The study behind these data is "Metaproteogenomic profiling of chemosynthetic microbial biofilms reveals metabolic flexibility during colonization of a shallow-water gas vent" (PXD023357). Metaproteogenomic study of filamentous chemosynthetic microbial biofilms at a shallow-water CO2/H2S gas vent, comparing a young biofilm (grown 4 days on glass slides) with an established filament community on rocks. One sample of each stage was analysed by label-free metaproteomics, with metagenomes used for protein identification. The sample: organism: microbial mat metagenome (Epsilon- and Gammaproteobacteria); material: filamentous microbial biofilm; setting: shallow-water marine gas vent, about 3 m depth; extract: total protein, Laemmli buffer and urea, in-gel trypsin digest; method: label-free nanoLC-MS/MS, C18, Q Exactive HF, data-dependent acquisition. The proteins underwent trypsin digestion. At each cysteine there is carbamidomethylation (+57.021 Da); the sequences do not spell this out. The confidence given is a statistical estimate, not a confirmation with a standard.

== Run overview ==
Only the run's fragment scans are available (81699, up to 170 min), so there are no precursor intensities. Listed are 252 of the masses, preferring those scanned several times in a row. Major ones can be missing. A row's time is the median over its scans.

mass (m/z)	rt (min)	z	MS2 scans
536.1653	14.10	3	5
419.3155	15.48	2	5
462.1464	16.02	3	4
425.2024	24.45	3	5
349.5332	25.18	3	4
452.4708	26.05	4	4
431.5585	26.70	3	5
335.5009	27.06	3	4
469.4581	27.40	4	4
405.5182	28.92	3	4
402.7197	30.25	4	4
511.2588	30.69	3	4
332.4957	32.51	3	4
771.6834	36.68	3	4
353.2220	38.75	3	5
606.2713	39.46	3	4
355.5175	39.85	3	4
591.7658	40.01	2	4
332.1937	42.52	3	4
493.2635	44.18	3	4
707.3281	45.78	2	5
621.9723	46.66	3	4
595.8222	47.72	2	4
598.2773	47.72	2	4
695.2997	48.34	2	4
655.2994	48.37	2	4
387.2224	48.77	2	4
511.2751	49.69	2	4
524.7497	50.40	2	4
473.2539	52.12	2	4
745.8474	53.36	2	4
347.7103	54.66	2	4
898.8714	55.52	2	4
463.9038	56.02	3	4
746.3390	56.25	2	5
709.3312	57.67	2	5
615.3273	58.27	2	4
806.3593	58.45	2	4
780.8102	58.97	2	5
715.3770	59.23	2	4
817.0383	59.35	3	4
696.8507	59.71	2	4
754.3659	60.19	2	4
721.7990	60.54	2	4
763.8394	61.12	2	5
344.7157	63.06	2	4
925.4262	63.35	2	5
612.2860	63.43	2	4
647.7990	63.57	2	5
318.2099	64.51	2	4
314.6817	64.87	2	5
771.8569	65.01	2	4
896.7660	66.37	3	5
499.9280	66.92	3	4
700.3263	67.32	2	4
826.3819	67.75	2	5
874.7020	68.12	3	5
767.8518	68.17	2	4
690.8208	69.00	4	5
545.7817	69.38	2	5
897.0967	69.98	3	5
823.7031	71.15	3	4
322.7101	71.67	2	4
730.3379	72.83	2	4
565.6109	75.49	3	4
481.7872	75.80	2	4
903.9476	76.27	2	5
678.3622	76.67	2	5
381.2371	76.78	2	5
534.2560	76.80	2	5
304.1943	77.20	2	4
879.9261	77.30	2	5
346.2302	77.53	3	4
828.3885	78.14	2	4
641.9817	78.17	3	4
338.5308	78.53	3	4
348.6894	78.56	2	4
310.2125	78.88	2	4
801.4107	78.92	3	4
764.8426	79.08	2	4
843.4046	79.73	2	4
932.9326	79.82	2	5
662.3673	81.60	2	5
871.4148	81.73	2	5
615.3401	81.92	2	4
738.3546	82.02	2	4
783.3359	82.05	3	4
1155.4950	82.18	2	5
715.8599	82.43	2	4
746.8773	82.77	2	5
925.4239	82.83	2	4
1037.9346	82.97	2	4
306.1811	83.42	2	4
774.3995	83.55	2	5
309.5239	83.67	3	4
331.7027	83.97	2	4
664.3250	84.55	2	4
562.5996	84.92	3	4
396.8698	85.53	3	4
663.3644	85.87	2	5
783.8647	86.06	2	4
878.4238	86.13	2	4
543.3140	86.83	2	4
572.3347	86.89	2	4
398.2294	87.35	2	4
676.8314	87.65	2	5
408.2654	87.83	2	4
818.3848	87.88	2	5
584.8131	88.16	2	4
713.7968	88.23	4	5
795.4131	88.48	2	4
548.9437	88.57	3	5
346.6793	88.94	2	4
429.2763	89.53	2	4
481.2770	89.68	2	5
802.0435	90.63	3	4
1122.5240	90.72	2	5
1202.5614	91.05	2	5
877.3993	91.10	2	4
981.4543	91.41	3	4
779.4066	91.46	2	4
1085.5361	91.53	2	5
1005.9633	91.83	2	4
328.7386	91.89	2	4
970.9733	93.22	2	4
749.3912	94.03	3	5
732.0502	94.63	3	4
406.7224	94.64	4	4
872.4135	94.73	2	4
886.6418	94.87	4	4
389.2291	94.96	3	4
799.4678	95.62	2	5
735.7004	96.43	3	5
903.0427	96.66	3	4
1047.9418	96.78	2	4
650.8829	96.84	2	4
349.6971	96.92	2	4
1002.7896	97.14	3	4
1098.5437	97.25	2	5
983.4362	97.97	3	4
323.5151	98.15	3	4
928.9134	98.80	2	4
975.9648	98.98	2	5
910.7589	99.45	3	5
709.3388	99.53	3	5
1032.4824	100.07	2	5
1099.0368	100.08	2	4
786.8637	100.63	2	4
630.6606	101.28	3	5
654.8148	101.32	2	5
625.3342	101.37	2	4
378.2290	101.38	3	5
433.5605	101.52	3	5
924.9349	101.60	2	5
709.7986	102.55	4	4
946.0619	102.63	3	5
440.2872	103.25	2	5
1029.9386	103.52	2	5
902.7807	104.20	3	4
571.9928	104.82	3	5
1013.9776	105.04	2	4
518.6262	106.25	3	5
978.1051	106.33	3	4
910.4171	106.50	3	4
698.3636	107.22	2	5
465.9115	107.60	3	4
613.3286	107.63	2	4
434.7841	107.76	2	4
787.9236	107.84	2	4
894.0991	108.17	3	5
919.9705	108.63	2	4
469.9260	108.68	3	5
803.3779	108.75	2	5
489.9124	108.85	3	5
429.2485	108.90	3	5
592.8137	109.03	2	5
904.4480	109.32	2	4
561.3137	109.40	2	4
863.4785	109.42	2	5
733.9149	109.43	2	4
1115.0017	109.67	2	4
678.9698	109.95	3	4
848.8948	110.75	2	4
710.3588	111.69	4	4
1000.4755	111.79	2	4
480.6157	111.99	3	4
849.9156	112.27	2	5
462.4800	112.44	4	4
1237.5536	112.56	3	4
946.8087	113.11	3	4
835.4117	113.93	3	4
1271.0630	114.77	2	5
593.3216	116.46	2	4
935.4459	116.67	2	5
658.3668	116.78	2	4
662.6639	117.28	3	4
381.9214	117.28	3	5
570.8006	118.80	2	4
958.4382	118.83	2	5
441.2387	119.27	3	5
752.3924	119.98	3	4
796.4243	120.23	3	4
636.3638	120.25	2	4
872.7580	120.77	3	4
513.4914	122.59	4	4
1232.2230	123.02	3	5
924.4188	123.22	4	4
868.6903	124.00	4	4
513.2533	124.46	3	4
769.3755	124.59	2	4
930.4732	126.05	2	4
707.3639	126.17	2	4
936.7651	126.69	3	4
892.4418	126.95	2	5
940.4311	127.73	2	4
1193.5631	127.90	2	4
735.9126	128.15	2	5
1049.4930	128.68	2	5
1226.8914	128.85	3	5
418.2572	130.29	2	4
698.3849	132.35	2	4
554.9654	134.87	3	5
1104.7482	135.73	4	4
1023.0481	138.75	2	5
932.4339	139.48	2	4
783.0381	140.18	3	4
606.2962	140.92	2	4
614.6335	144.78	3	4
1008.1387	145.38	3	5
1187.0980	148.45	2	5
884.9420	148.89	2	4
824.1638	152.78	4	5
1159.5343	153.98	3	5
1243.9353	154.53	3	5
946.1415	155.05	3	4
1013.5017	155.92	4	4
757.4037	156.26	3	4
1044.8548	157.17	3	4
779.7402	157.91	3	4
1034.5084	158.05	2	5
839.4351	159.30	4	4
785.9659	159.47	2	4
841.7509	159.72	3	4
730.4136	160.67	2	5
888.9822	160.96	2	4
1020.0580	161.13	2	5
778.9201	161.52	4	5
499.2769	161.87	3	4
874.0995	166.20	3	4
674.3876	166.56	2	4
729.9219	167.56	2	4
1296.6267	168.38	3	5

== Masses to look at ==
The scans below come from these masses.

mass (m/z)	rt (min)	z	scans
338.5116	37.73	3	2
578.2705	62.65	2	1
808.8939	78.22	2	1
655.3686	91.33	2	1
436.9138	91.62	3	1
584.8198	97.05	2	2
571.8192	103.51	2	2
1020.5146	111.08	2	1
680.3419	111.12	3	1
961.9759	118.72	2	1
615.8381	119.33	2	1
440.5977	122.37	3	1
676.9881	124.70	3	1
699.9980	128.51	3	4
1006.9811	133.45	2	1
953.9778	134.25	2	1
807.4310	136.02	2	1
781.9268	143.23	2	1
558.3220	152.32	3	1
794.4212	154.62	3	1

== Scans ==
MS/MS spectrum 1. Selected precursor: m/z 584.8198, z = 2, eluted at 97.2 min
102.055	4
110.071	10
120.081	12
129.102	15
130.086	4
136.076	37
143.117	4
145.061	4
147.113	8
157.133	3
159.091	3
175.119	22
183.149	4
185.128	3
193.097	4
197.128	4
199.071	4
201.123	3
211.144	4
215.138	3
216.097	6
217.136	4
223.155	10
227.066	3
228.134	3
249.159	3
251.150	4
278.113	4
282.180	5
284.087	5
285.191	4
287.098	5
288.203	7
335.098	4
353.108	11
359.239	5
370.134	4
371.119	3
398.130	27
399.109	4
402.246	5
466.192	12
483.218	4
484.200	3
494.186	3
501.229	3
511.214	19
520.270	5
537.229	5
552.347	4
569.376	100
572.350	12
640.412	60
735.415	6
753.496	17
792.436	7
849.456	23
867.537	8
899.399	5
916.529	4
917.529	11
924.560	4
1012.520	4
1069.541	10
Potential peptides: {"EN[+0.9840]GNLAPLAIR": "almost certain, 98%"}
Fragment assignments:
- a1, 102.06
- int(LA-CO), 157.13
- y1, 175.12
- int(PL-CO), 183.15
- int(LA), 185.13
- int(PL), 211.14
- b2-H2O, 227.07
- int(NL), 228.13
- int(LAP), 282.18
- b3-H2O, 284.09
- y5++, 285.19
- int(N[+0.9840]GN), 287.10
- y2, 288.20
- y3, 359.24
- b4-H2O, 398.13
- b4-NH3, 399.11
- b5-H2O, 511.21
- y5-NH3, 552.35
- y5, 569.38
- y6, 640.41
- y7, 753.50
- y8, 867.54
- y9, 924.56

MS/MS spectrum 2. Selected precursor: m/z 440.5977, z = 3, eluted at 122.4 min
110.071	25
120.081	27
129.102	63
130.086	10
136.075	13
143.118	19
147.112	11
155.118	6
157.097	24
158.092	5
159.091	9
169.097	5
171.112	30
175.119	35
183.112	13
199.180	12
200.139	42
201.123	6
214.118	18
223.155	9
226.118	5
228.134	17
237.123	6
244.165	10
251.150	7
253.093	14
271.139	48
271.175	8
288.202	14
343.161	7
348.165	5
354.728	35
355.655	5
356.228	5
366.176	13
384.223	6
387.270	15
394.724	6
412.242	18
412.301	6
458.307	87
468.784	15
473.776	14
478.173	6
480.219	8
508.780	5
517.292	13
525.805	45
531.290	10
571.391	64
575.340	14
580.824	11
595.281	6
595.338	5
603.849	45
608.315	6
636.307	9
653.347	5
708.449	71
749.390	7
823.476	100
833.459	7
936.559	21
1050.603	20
Potential peptides: {"LGVNIDHIAVLR": "almost certain, 99%"}
Fragment assignments:
- immonium H, 110.07
- int(GV-CO), 129.10
- a2, 143.12
- int(GV), 157.10
- y1-NH3, 158.09
- b2, 171.11
- y1, 175.12
- int(NI-CO), 200.14
- int(VN), 214.12
- int(HI-CO), 223.16
- int(NI), 228.13
- int(HI), 251.15
- int(DH), 253.09
- int(GVN), 271.14
- y2-NH3, 271.18
- y2, 288.20
- int(NID), 343.16
- y6++, 354.73
- a4, 356.23
- int(IDH), 366.18
- b4, 384.22
- y3, 387.27
- y7++, 412.24
- y4, 458.31
- y8++, 468.78
- int(NIDH), 480.22
- y9-NH3++, 517.29
- y9++, 525.81
- y5, 571.39
- y10++, 575.34
- y11-NH3++, 595.34
- y11++, 603.85
- y6, 708.45
- b7, 749.39
- y7, 823.48
- y8, 936.56
- y9, 1050.60

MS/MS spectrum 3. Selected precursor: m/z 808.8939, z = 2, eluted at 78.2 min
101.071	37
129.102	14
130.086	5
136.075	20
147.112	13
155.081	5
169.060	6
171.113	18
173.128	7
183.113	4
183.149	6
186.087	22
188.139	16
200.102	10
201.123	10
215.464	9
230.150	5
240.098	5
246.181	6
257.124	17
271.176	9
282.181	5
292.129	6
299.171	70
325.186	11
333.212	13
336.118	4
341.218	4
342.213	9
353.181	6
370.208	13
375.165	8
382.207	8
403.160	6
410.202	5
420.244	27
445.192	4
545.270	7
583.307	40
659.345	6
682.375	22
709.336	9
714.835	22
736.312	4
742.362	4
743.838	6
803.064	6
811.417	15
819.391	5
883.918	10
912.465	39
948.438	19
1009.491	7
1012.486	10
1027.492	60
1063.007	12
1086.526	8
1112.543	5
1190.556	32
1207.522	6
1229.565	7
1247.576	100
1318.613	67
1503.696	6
Potential peptides: {"LGQAGYDTEVYSSVK": "almost certain, 99%"}
Fragment assignments:
- immonium Q, 101.07
- y1-H2O, 129.10
- y1-NH3, 130.09
- immonium Y, 136.08
- y1, 147.11
- b2, 171.11
- int(GQ), 186.09
- int(QA), 200.10
- y2, 246.18
- int(GQA), 257.12
- a3, 271.18
- int(AGY), 292.13
- b3, 299.17
- y3, 333.21
- int(GYD), 336.12
- a4, 342.21
- b4-NH3, 353.18
- b4, 370.21
- b5-NH3, 410.20
- y4, 420.24
- int(DTEV), 445.19
- y5, 583.31
- y6, 682.38
- y13-H2O++, 714.84
- y14-NH3++, 743.84
- y7, 811.42
- y8, 912.47
- y9-H2O, 1009.49
- y9, 1027.49
- y10, 1190.56
- y11-H2O, 1229.57
- y11, 1247.58
- y12, 1318.61
- y14, 1503.70

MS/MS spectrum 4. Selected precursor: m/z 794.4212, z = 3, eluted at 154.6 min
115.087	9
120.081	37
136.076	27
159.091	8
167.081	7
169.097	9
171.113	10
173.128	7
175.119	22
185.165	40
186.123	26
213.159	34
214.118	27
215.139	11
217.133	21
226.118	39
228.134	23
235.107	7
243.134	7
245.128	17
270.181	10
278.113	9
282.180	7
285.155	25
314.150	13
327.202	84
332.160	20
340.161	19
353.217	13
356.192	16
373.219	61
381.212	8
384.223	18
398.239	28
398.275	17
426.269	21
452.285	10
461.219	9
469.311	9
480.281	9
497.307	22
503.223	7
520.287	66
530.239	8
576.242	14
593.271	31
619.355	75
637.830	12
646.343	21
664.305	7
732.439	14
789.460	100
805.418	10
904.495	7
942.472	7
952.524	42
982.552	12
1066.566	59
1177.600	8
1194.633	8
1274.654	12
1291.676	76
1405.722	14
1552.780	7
Potential peptides: {"VLTVAPFTFNPQNYGIVFPTR": "highly likely, 90%"}
Fragment assignments:
- immonium F, 120.08
- immonium Y, 136.08
- int(AP), 169.10
- int(VA), 171.11
- y1, 175.12
- a2, 185.17
- b2, 213.16
- int(LT), 215.14
- int(PF-CO), 217.13
- int(PQ), 226.12
- int(PF), 245.13
- int(GIV), 270.18
- int(NY), 278.11
- int(NPQ), 340.16
- y3-NH3, 356.19
- y3, 373.22
- int(PQNY), 503.22
- y4, 520.29
- y5, 619.36
- y11-NH3++, 637.83
- y11++, 646.34
- y6, 732.44
- y7, 789.46
- y8, 952.52
- y9, 1066.57
- y10-NH3, 1177.60
- y10, 1194.63
- y11-NH3, 1274.65
- y11, 1291.68
- y12, 1405.72
- y13, 1552.78

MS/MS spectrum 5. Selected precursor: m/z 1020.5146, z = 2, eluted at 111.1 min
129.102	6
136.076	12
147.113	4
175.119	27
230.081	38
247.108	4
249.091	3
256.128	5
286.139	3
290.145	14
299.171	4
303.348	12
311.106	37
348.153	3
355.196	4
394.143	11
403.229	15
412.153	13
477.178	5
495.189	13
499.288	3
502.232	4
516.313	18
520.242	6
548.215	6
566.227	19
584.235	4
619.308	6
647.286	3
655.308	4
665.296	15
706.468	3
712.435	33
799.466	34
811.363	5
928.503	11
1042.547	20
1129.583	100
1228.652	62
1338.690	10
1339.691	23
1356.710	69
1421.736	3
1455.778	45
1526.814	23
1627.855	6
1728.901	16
Potential peptides: {"YM[+15.9949]LEAVSVSNESPVLLDR with an M+2 precursor": "almost certain, 99%"}
Fragment assignments:
- immonium Y, 136.08
- y1, 175.12
- b2-CH4SO, 247.11
- y2, 290.15
- b2, 311.11
- y3, 403.23
- y4-NH3, 499.29
- y4, 516.31
- y6, 712.44
- y7, 799.47
- y8, 928.50
- y9, 1042.55
- y10, 1129.58
- y11, 1228.65

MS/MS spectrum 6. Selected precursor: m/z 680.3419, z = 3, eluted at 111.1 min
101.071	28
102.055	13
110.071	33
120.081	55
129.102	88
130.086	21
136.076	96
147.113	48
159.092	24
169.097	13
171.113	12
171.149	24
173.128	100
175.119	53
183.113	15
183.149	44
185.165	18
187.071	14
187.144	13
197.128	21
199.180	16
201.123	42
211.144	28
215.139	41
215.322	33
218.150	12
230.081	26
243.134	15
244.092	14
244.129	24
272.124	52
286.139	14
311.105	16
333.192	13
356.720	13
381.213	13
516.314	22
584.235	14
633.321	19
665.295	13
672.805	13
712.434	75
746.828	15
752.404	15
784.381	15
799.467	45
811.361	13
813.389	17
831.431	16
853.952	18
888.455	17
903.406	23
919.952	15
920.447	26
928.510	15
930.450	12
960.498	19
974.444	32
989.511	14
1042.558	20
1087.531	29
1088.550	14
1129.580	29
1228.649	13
Potential peptides: {"YM[+15.9949]LEAVSVSNESPVLLDR with an M+1 precursor": "almost certain, 99%"}
Fragment assignments:
- immonium E, 102.06
- immonium Y, 136.08
- y1, 175.12
- b2, 311.11
- y6++, 356.72
- y4, 516.31
- y6, 712.43
- y7, 799.47
- y8, 928.51
- y9, 1042.56
- y10, 1129.58
- y11, 1228.65

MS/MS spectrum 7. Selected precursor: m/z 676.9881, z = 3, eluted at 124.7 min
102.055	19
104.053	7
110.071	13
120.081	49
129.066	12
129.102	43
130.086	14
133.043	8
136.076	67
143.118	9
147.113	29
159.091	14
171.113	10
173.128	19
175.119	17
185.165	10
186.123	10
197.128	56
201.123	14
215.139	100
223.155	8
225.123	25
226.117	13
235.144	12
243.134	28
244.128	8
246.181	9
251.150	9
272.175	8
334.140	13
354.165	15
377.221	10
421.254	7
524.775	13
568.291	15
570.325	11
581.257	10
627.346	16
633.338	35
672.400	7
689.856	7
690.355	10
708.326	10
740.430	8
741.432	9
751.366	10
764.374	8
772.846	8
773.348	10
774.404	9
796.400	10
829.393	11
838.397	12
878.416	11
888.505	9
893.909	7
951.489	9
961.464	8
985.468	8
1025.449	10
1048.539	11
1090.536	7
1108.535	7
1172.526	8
Potential peptides: {"EIELEDKFM[+15.9949]NMGAQMVK": "almost certain, 98%"}
Fragment assignments:
- a1, 102.06
- immonium M, 104.05
- immonium F, 120.08
- int(GA), 129.07
- y1-H2O, 129.10
- y1-NH3, 130.09
- y1, 147.11
- a2, 215.14
- b2-H2O, 225.12
- b2, 243.13
- int(DK), 244.13
- y2, 246.18
- b3-H2O, 354.17
- y3, 377.22
- y6, 633.34
- y12++, 708.33
- y7, 764.37
- y13++, 772.85
- y13++ iso1, 773.35
- y14++, 829.39
- y8, 878.42
- y15++, 893.91
- y9-CH4SO, 961.46
- y9, 1025.45
- y10, 1172.53

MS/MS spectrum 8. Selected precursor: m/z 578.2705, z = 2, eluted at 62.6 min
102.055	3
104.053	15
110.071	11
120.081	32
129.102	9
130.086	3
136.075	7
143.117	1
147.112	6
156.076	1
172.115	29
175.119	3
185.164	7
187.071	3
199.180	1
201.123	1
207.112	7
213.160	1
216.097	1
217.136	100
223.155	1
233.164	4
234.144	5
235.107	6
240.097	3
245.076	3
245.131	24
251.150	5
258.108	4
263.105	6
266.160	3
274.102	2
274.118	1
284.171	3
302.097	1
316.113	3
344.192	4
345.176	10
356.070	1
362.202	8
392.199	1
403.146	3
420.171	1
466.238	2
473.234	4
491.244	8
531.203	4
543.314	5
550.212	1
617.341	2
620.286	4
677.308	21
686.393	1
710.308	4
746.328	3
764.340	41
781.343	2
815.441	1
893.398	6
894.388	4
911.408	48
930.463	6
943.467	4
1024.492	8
Potential peptides: {"MLFSGEEQSK": "almost certain, 99%"}
Fragment assignments:
- immonium E, 102.06
- immonium M, 104.05
- immonium F, 120.08
- y1-H2O, 129.10
- y1-NH3, 130.09
- y1, 147.11
- int(GE), 187.07
- int(FS-CO), 207.11
- int(QS), 216.10
- a2, 217.14
- y2, 234.14
- int(FS), 235.11
- int(EQ-H2O), 240.10
- b2, 245.13
- int(EQ), 258.11
- int(SGE), 274.10
- int(GEE), 316.11
- y3-H2O, 344.19
- y3-NH3, 345.18
- y3, 362.20
- b3, 392.20
- int(SGEE), 403.15
- y4-H2O, 473.23
- y4, 491.24
- y5, 620.29
- y6, 677.31
- y7-H2O, 746.33
- y7, 764.34
- y8-H2O, 893.40
- y8-NH3, 894.39
- y8, 911.41
- y9, 1024.49

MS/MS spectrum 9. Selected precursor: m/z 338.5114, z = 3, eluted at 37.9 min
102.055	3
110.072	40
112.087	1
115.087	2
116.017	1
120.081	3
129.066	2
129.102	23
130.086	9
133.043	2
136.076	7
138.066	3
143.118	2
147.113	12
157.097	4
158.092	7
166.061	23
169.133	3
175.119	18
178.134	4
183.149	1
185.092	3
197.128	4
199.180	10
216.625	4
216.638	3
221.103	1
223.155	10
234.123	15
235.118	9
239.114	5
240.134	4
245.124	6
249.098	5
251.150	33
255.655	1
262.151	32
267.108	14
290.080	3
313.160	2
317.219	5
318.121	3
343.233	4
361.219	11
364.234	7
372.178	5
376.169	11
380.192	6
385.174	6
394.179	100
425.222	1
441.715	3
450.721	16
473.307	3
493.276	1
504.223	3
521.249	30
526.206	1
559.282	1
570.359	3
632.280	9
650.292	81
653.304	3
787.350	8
Potential peptides: not identified

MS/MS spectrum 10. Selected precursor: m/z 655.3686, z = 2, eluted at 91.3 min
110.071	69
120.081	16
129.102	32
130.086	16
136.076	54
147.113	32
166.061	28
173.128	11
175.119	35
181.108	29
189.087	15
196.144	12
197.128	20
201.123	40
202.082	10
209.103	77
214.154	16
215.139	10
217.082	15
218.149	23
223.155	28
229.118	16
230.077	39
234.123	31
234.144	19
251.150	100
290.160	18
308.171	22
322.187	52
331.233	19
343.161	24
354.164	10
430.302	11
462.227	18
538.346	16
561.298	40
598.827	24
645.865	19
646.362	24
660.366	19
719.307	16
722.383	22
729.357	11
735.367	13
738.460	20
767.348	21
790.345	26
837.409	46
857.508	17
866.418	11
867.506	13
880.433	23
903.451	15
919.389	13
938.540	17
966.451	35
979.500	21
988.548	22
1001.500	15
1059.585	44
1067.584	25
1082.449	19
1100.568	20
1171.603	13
Potential peptides: {"QLEAESIHILR with an M+1 precursor": "about even, 45%", "QLEAESIHIIR with an M+1 precursor": "about even, 45%"}
These differ only by I and L, which have the same mass.
Fragment assignments for the leading candidate:
- immonium H, 110.07
- y1, 175.12
- a2, 214.15
- b3-NH3, 354.16
- y4, 538.35
- precursor-H2O++, 645.87
- precursor-H2O++ iso1, 646.36
- y6, 738.46
- y7, 867.51
- y8, 938.54
- y9, 1067.58

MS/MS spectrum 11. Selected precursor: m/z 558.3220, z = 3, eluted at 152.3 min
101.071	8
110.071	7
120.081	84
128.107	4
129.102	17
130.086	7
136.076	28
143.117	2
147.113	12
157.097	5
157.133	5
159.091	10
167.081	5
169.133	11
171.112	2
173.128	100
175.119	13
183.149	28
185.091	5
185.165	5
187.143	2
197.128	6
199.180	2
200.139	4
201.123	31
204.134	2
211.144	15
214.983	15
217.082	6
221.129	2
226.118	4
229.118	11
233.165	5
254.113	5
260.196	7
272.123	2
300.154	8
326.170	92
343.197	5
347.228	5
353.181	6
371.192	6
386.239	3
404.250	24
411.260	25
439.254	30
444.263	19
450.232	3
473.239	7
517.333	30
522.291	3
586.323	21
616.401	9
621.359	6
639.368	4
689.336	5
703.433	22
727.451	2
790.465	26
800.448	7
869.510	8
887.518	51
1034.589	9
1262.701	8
Potential peptides: {"TVPLDIFPSSVIGSLK": "almost certain, 99%"}
Fragment assignments:
- immonium F, 120.08
- y1-H2O, 129.10
- y1-NH3, 130.09
- int(IG-CO), 143.12
- y1, 147.11
- int(PS-CO), 157.10
- int(PS-H2O), 167.08
- int(VP-CO), 169.13
- int(IG), 171.11
- a2, 173.13
- int(PL-CO), 183.15
- int(PS), 185.09
- int(VP), 197.13
- b2, 201.12
- int(PL), 211.14
- int(LD), 229.12
- int(PSS-H2O), 254.11
- y2, 260.20
- int(PSS), 272.12
- int(PLD), 326.17
- y3, 347.23
- int(PSSV), 371.19
- y4-H2O, 386.24
- y4, 404.25
- b4, 411.26
- int(PLDI), 439.25
- y9++, 444.26
- int(DIFP), 473.24
- y5, 517.33
- int(PLDIF), 586.32
- y6, 616.40
- b6-H2O, 621.36
- b6, 639.37
- y7, 703.43
- y8, 790.47
- y9-H2O, 869.51
- y9, 887.52
- y10, 1034.59
- y12, 1262.70

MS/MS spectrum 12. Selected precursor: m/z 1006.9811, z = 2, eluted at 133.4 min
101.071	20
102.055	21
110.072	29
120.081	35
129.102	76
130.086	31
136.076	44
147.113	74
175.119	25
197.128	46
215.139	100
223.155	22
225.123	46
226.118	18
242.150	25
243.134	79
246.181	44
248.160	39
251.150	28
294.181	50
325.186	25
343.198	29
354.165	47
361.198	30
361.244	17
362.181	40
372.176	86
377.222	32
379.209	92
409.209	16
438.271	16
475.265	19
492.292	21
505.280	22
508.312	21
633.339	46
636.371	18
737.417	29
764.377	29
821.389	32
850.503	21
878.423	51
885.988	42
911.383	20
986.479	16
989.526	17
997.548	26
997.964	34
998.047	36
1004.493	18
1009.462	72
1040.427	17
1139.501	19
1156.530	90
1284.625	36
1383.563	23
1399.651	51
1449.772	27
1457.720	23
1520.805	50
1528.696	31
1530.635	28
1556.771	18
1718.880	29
Compared with scan 7, the neutral mass is about 15.99 Da lighter. Shared peaks include that scan's b2, y1, y2, y3, y6, y7 and y8. Moved by the same mass, divided by the ion's charge: that scan's y9 to 1009.46, y10 to 1156.53, y14++ to 821.39.
Potential peptides: {"EIELEDKFMNMGAQMVK": "almost certain, 99%"}
Fragment assignments:
- immonium Q, 101.07
- a1, 102.06
- immonium F, 120.08
- y1-H2O, 129.10
- y1-NH3, 130.09
- y1, 147.11
- a2, 215.14
- b2-H2O, 225.12
- b2, 243.13
- y2, 246.18
- b3-H2O, 354.17
- b3, 372.18
- y3, 377.22
- y4, 505.28
- y6, 633.34
- y7, 764.38
- y14++, 821.39
- y8, 878.42
- b8-H2O, 986.48
- precursor-H2O++, 997.96
- b8, 1004.49
- y9, 1009.46
- y10-NH3, 1139.50
- y10, 1156.53
- y11, 1284.63
- y12, 1399.65
- y13, 1528.70

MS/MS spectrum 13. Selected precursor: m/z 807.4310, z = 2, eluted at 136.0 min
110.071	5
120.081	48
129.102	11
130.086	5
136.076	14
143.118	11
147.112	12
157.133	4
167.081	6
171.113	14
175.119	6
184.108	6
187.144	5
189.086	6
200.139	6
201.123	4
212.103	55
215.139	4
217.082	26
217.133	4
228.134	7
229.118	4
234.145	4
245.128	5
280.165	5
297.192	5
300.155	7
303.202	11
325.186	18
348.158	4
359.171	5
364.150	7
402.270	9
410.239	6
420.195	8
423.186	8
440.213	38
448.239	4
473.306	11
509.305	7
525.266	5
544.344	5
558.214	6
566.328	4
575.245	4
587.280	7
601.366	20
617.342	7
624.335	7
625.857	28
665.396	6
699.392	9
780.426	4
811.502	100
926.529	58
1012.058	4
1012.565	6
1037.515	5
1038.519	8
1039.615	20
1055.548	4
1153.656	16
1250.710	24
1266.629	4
Potential peptides: {"TDFPNIDPIGAAVGVK": "almost certain, 99%"}
Fragment assignments:
- immonium F, 120.08
- y1-H2O, 129.10
- y1-NH3, 130.09
- int(IG-CO), 143.12
- y1, 147.11
- int(IG), 171.11
- int(PN-CO), 184.11
- a2, 189.09
- int(NI-CO), 200.14
- int(ID-CO), 201.12
- int(PN), 212.10
- b2, 217.08
- int(FP-CO), 217.13
- int(NI), 228.13
- int(ID), 229.12
- int(FP), 245.13
- y3, 303.20
- int(PNI), 325.19
- int(FPN), 359.17
- b3, 364.15
- y4, 402.27
- int(PIGAA), 410.24
- int(PNID), 440.21
- y5, 473.31
- int(PIGAAV), 509.31
- y6, 544.34
- b5-NH3, 558.21
- b5, 575.25
- y7, 601.37
- y13-NH3++, 617.34
- y13++, 625.86
- y14++, 699.39
- y9, 811.50
- y10, 926.53
- y11, 1039.62
- y12, 1153.66
- y13, 1250.71

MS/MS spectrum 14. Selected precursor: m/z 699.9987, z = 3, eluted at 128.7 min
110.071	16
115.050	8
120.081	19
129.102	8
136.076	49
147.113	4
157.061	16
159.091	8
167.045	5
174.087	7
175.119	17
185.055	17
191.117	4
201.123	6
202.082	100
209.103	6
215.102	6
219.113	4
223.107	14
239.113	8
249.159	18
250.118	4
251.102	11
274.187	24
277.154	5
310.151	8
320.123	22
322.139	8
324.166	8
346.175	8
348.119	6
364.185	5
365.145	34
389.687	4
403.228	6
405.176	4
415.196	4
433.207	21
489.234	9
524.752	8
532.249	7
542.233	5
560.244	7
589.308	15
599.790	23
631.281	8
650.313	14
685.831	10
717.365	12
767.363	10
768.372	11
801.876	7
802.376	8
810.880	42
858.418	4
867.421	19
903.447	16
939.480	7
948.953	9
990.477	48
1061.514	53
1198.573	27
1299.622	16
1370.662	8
Potential peptides: {"SNYISYATHASWQWEVR": "almost certain, 99%"}
Fragment assignments:
- immonium H, 110.07
- immonium Y, 136.08
- immonium W, 159.09
- a2, 174.09
- y1, 175.12
- b2-NH3, 185.06
- int(IS), 201.12
- b2, 202.08
- int(HA), 209.10
- int(SY-CO), 223.11
- int(TH), 239.11
- int(YI-CO), 249.16
- int(SY), 251.10
- y2, 274.19
- int(YI), 277.15
- int(ATH), 310.15
- int(SYA), 322.14
- int(YIS-H2O), 346.18
- b3-NH3, 348.12
- int(YIS), 364.19
- b3, 365.15
- y3, 403.23
- int(WEV), 415.20
- y4, 589.31
- y9++, 599.79
- y10++, 650.31
- y11++, 685.83
- y5, 717.37
- y12++, 767.36
- y13-H2O++, 801.88
- y13-H2O++ iso1, 802.38
- y13++, 810.88
- y14-H2O++, 858.42
- y14++, 867.42
- y6, 903.45
- y15++, 948.95
- y7, 990.48
- y8, 1061.51
- y9, 1198.57
- y10, 1299.62
- y11, 1370.66

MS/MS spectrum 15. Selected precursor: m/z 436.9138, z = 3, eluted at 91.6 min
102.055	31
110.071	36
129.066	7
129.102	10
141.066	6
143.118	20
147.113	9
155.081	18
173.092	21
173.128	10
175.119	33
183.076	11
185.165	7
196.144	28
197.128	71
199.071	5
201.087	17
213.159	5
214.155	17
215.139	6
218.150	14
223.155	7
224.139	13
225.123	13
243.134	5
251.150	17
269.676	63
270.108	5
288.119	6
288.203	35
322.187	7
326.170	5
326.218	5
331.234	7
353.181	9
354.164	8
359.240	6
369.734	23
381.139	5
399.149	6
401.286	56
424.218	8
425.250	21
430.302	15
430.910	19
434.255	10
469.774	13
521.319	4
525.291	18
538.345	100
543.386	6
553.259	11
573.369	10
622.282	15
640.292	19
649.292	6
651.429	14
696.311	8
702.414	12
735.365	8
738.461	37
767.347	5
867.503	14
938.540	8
Potential peptides: {"QLEAESIHILR": "almost certain, 99%"}
Fragment assignments:
- immonium E, 102.06
- immonium H, 110.07
- int(EA-CO), 173.09
- y1, 175.12
- int(EA-H2O), 183.08
- int(EA), 201.09
- a2, 214.16
- int(LE-CO), 215.14
- int(IH-CO), 223.16
- b2-H2O, 224.14
- b2-NH3, 225.12
- int(LE), 243.13
- int(IH), 251.15
- y4++, 269.68
- int(AES-H2O), 270.11
- int(AES), 288.12
- y2, 288.20
- y5++, 326.22
- b3-H2O, 353.18
- b3-NH3, 354.16
- y6++, 369.73
- y3, 401.29
- b4-H2O, 424.22
- y7-H2O++, 425.25
- precursor-H2O+++, 430.91
- y7++, 434.26
- y8++, 469.77
- y4-NH3, 521.32
- y9-H2O++, 525.29
- y4, 538.35
- b5-H2O, 553.26
- b6-H2O, 640.29
- y5, 651.43
- y6, 738.46
- y7, 867.50
- y8, 938.54

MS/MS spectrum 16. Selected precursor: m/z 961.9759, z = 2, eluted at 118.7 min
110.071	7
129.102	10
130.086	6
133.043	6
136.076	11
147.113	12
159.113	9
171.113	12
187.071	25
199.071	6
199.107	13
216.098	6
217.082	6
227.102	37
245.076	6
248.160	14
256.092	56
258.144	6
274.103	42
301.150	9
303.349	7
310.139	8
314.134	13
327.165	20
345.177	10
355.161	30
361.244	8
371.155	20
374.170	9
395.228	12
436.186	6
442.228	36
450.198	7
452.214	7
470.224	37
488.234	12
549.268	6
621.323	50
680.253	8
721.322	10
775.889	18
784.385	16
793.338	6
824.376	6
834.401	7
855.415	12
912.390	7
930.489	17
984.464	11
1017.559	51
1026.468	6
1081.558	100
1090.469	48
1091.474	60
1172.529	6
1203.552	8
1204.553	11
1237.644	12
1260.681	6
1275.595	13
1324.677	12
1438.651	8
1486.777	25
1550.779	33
Potential peptides: {"GESVPESGVPETM[+15.9949]FVLTK": "almost certain, 99%"}
Fragment assignments:
- y1-H2O, 129.10
- y1-NH3, 130.09
- y1, 147.11
- b2, 187.07
- y2, 248.16
- b3-H2O, 256.09
- b3, 274.10
- int(PES), 314.13
- b4-H2O, 355.16
- y3, 361.24
- int(PESG), 371.16
- a5, 442.23
- b5-H2O, 452.21
- b5, 470.22
- int(PETM[+15.9949]FV), 721.32
- y14++, 775.89
- b9-H2O, 824.38
- y9-CH4SO, 1017.56
- y9, 1081.56
- y11, 1237.64
- y12-CH4SO, 1260.68
- y12, 1324.68
- y14-CH4SO, 1486.78
- y14, 1550.78

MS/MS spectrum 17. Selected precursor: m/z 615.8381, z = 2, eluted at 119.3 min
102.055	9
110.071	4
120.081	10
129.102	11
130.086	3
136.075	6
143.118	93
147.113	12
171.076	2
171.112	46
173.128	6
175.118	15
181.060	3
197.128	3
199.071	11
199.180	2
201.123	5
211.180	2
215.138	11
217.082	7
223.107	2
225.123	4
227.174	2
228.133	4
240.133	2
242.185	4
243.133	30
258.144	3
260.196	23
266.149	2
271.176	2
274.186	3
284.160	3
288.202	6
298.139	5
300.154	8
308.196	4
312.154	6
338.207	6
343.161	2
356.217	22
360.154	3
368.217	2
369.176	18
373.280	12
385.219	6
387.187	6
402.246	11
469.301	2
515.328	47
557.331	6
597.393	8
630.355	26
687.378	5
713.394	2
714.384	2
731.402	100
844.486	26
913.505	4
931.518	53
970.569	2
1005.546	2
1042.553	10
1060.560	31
Potential peptides: {"GIESITDINLR": "almost certain, 99%"}
Fragment assignments:
- immonium E, 102.06
- a2, 143.12
- b2, 171.11
- int(SI-CO), 173.13
- y1, 175.12
- int(IT-H2O), 197.13
- int(ES-H2O), 199.07
- int(SI), 201.12
- int(IT), 215.14
- int(ES), 217.08
- int(IE-H2O), 225.12
- int(IN), 228.13
- int(IE), 243.13
- y2-NH3, 271.18
- y2, 288.20
- b3, 300.15
- int(DIN), 343.16
- b4-H2O, 369.18
- y3-NH3, 385.22
- b4, 387.19
- y3, 402.25
- y4, 515.33
- y5, 630.36
- y6-H2O, 713.39
- y6, 731.40
- y7, 844.49
- y8-H2O, 913.51
- y8, 931.52
- y9-H2O, 1042.55
- y9, 1060.56

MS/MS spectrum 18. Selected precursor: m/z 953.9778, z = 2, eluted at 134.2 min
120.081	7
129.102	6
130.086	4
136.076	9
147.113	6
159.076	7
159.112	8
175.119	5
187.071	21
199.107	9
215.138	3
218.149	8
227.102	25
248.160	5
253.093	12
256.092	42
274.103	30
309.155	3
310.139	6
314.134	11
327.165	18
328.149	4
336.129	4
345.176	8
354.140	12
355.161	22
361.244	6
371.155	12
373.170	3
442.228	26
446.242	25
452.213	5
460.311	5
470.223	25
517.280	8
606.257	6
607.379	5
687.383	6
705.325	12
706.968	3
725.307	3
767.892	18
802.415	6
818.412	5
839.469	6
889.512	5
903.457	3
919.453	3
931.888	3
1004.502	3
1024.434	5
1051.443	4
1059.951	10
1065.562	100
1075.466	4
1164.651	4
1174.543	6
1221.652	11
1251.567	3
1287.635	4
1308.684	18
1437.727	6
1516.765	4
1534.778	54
Relative to scan 16, the neutral mass is about 16.00 Da lighter. Shared peaks include scan 16's b2, b3, b5, y1, y2 and y3. Shifted by that mass, divided by the ion's charge: that scan's y9 to 1065.56, y11 to 1221.65, y12 to 1308.68, y14 to 1534.78, y14++ to 767.89.
Potential peptides: {"GESVPESGVPETMFVLTK": "almost certain, 99%"}
Fragment assignments:
- immonium F, 120.08
- y1-H2O, 129.10
- y1-NH3, 130.09
- y1, 147.11
- a2, 159.08
- b2, 187.07
- int(PE-CO), 199.11
- int(LT), 215.14
- int(PE), 227.10
- y2, 248.16
- b3-H2O, 256.09
- b3, 274.10
- int(PET-H2O), 310.14
- int(PES), 314.13
- int(PET), 328.15
- a4, 345.18
- b4-H2O, 355.16
- y3, 361.24
- int(PESG), 371.16
- b4, 373.17
- a5, 442.23
- b5-H2O, 452.21
- y4, 460.31
- b5, 470.22
- int(PETMF), 606.26
- y5, 607.38
- int(PETMFV), 705.33
- b8-H2O, 725.31
- y14++, 767.89
- y7, 839.47
- y9, 1065.56
- y11, 1221.65
- y12, 1308.68
- y13, 1437.73
- y14-H2O, 1516.77
- y14, 1534.78

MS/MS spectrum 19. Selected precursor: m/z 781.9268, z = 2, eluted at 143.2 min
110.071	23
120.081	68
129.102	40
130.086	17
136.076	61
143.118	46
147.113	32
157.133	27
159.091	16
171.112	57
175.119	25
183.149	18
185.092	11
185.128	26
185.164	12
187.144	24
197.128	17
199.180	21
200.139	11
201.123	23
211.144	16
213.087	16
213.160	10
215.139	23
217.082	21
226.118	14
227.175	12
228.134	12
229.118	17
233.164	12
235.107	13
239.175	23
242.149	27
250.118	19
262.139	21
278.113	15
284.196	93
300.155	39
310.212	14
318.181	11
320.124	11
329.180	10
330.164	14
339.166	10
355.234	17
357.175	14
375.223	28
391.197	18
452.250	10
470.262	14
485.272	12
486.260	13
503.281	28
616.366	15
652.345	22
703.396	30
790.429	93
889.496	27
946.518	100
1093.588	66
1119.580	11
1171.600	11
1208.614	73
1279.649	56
Potential peptides: {"GLLADFGVSSLQLDK": "almost certain, 99%"}
Fragment assignments:
- immonium F, 120.08
- y1-H2O, 129.10
- y1-NH3, 130.09
- a2, 143.12
- y1, 147.11
- int(LA-CO), 157.13
- b2, 171.11
- int(LA), 185.13
- int(LL-CO), 199.18
- int(SL), 201.12
- int(LL), 227.18
- int(LD), 229.12
- int(LQ), 242.15
- y2, 262.14
- b3, 284.20
- int(LAD), 300.16
- int(DFG), 320.12
- int(SLQ), 329.18
- b4, 355.23
- int(QLD), 357.18
- y3, 375.22
- int(FGVS), 391.20
- b5-H2O, 452.25
- b5, 470.26
- y4-H2O, 485.27
- y4-NH3, 486.26
- y4, 503.28
- y5, 616.37
- y6, 703.40
- y7, 790.43
- y8, 889.50
- y9, 946.52
- y10, 1093.59
- b12-NH3, 1171.60
- y11, 1208.61
- y12, 1279.65

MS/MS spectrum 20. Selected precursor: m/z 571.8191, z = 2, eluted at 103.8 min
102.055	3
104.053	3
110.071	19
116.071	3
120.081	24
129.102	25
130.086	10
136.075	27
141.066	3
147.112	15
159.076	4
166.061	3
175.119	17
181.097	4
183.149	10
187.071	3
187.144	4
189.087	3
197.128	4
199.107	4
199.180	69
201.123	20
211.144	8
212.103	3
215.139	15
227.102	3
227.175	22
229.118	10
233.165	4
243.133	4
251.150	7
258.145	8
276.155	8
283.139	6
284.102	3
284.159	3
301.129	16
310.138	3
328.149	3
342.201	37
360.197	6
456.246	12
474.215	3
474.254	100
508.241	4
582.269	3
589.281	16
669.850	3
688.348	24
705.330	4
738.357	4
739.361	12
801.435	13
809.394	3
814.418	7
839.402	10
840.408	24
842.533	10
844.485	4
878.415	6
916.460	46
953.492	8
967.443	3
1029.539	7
Potential peptides: no confident match

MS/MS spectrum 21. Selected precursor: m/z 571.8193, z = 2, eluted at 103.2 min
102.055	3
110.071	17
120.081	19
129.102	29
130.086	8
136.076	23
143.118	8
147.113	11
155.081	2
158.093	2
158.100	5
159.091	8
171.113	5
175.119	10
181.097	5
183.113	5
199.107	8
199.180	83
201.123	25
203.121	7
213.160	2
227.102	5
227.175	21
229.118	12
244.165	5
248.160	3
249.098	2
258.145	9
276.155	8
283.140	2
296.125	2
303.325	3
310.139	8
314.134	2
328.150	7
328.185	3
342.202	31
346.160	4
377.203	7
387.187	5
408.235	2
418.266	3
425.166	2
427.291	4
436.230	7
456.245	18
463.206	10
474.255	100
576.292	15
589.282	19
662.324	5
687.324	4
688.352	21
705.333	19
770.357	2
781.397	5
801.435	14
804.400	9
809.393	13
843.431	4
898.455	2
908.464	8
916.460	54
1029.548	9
Potential peptides: none found

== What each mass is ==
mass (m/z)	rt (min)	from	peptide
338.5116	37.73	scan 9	unassigned
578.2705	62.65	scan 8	MLFSGEEQSK
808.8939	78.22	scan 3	LGQAGYDTEVYSSVK
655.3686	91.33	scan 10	QLEAESIHILR with an M+1 precursor (I or L uncertain)
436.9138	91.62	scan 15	QLEAESIHILR
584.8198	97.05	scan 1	EN[+0.9840]GNLAPLAIR
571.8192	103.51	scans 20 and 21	unassigned
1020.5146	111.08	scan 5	YM[+15.9949]LEAVSVSNESPVLLDR with an M+2 precursor
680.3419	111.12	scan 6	YM[+15.9949]LEAVSVSNESPVLLDR with an M+1 precursor
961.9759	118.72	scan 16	GESVPESGVPETM[+15.9949]FVLTK
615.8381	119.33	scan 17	GIESITDINLR
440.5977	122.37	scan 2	LGVNIDHIAVLR
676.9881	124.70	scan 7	EIELEDKFM[+15.9949]NMGAQMVK
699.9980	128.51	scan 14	SNYISYATHASWQWEVR
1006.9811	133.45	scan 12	EIELEDKFMNMGAQMVK
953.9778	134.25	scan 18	GESVPESGVPETMFVLTK
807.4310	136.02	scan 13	TDFPNIDPIGAAVGVK
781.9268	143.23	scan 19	GLLADFGVSSLQLDK
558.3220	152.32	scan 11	TVPLDIFPSSVIGSLK
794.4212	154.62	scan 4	VLTVAPFTFNPQNYGIVFPTR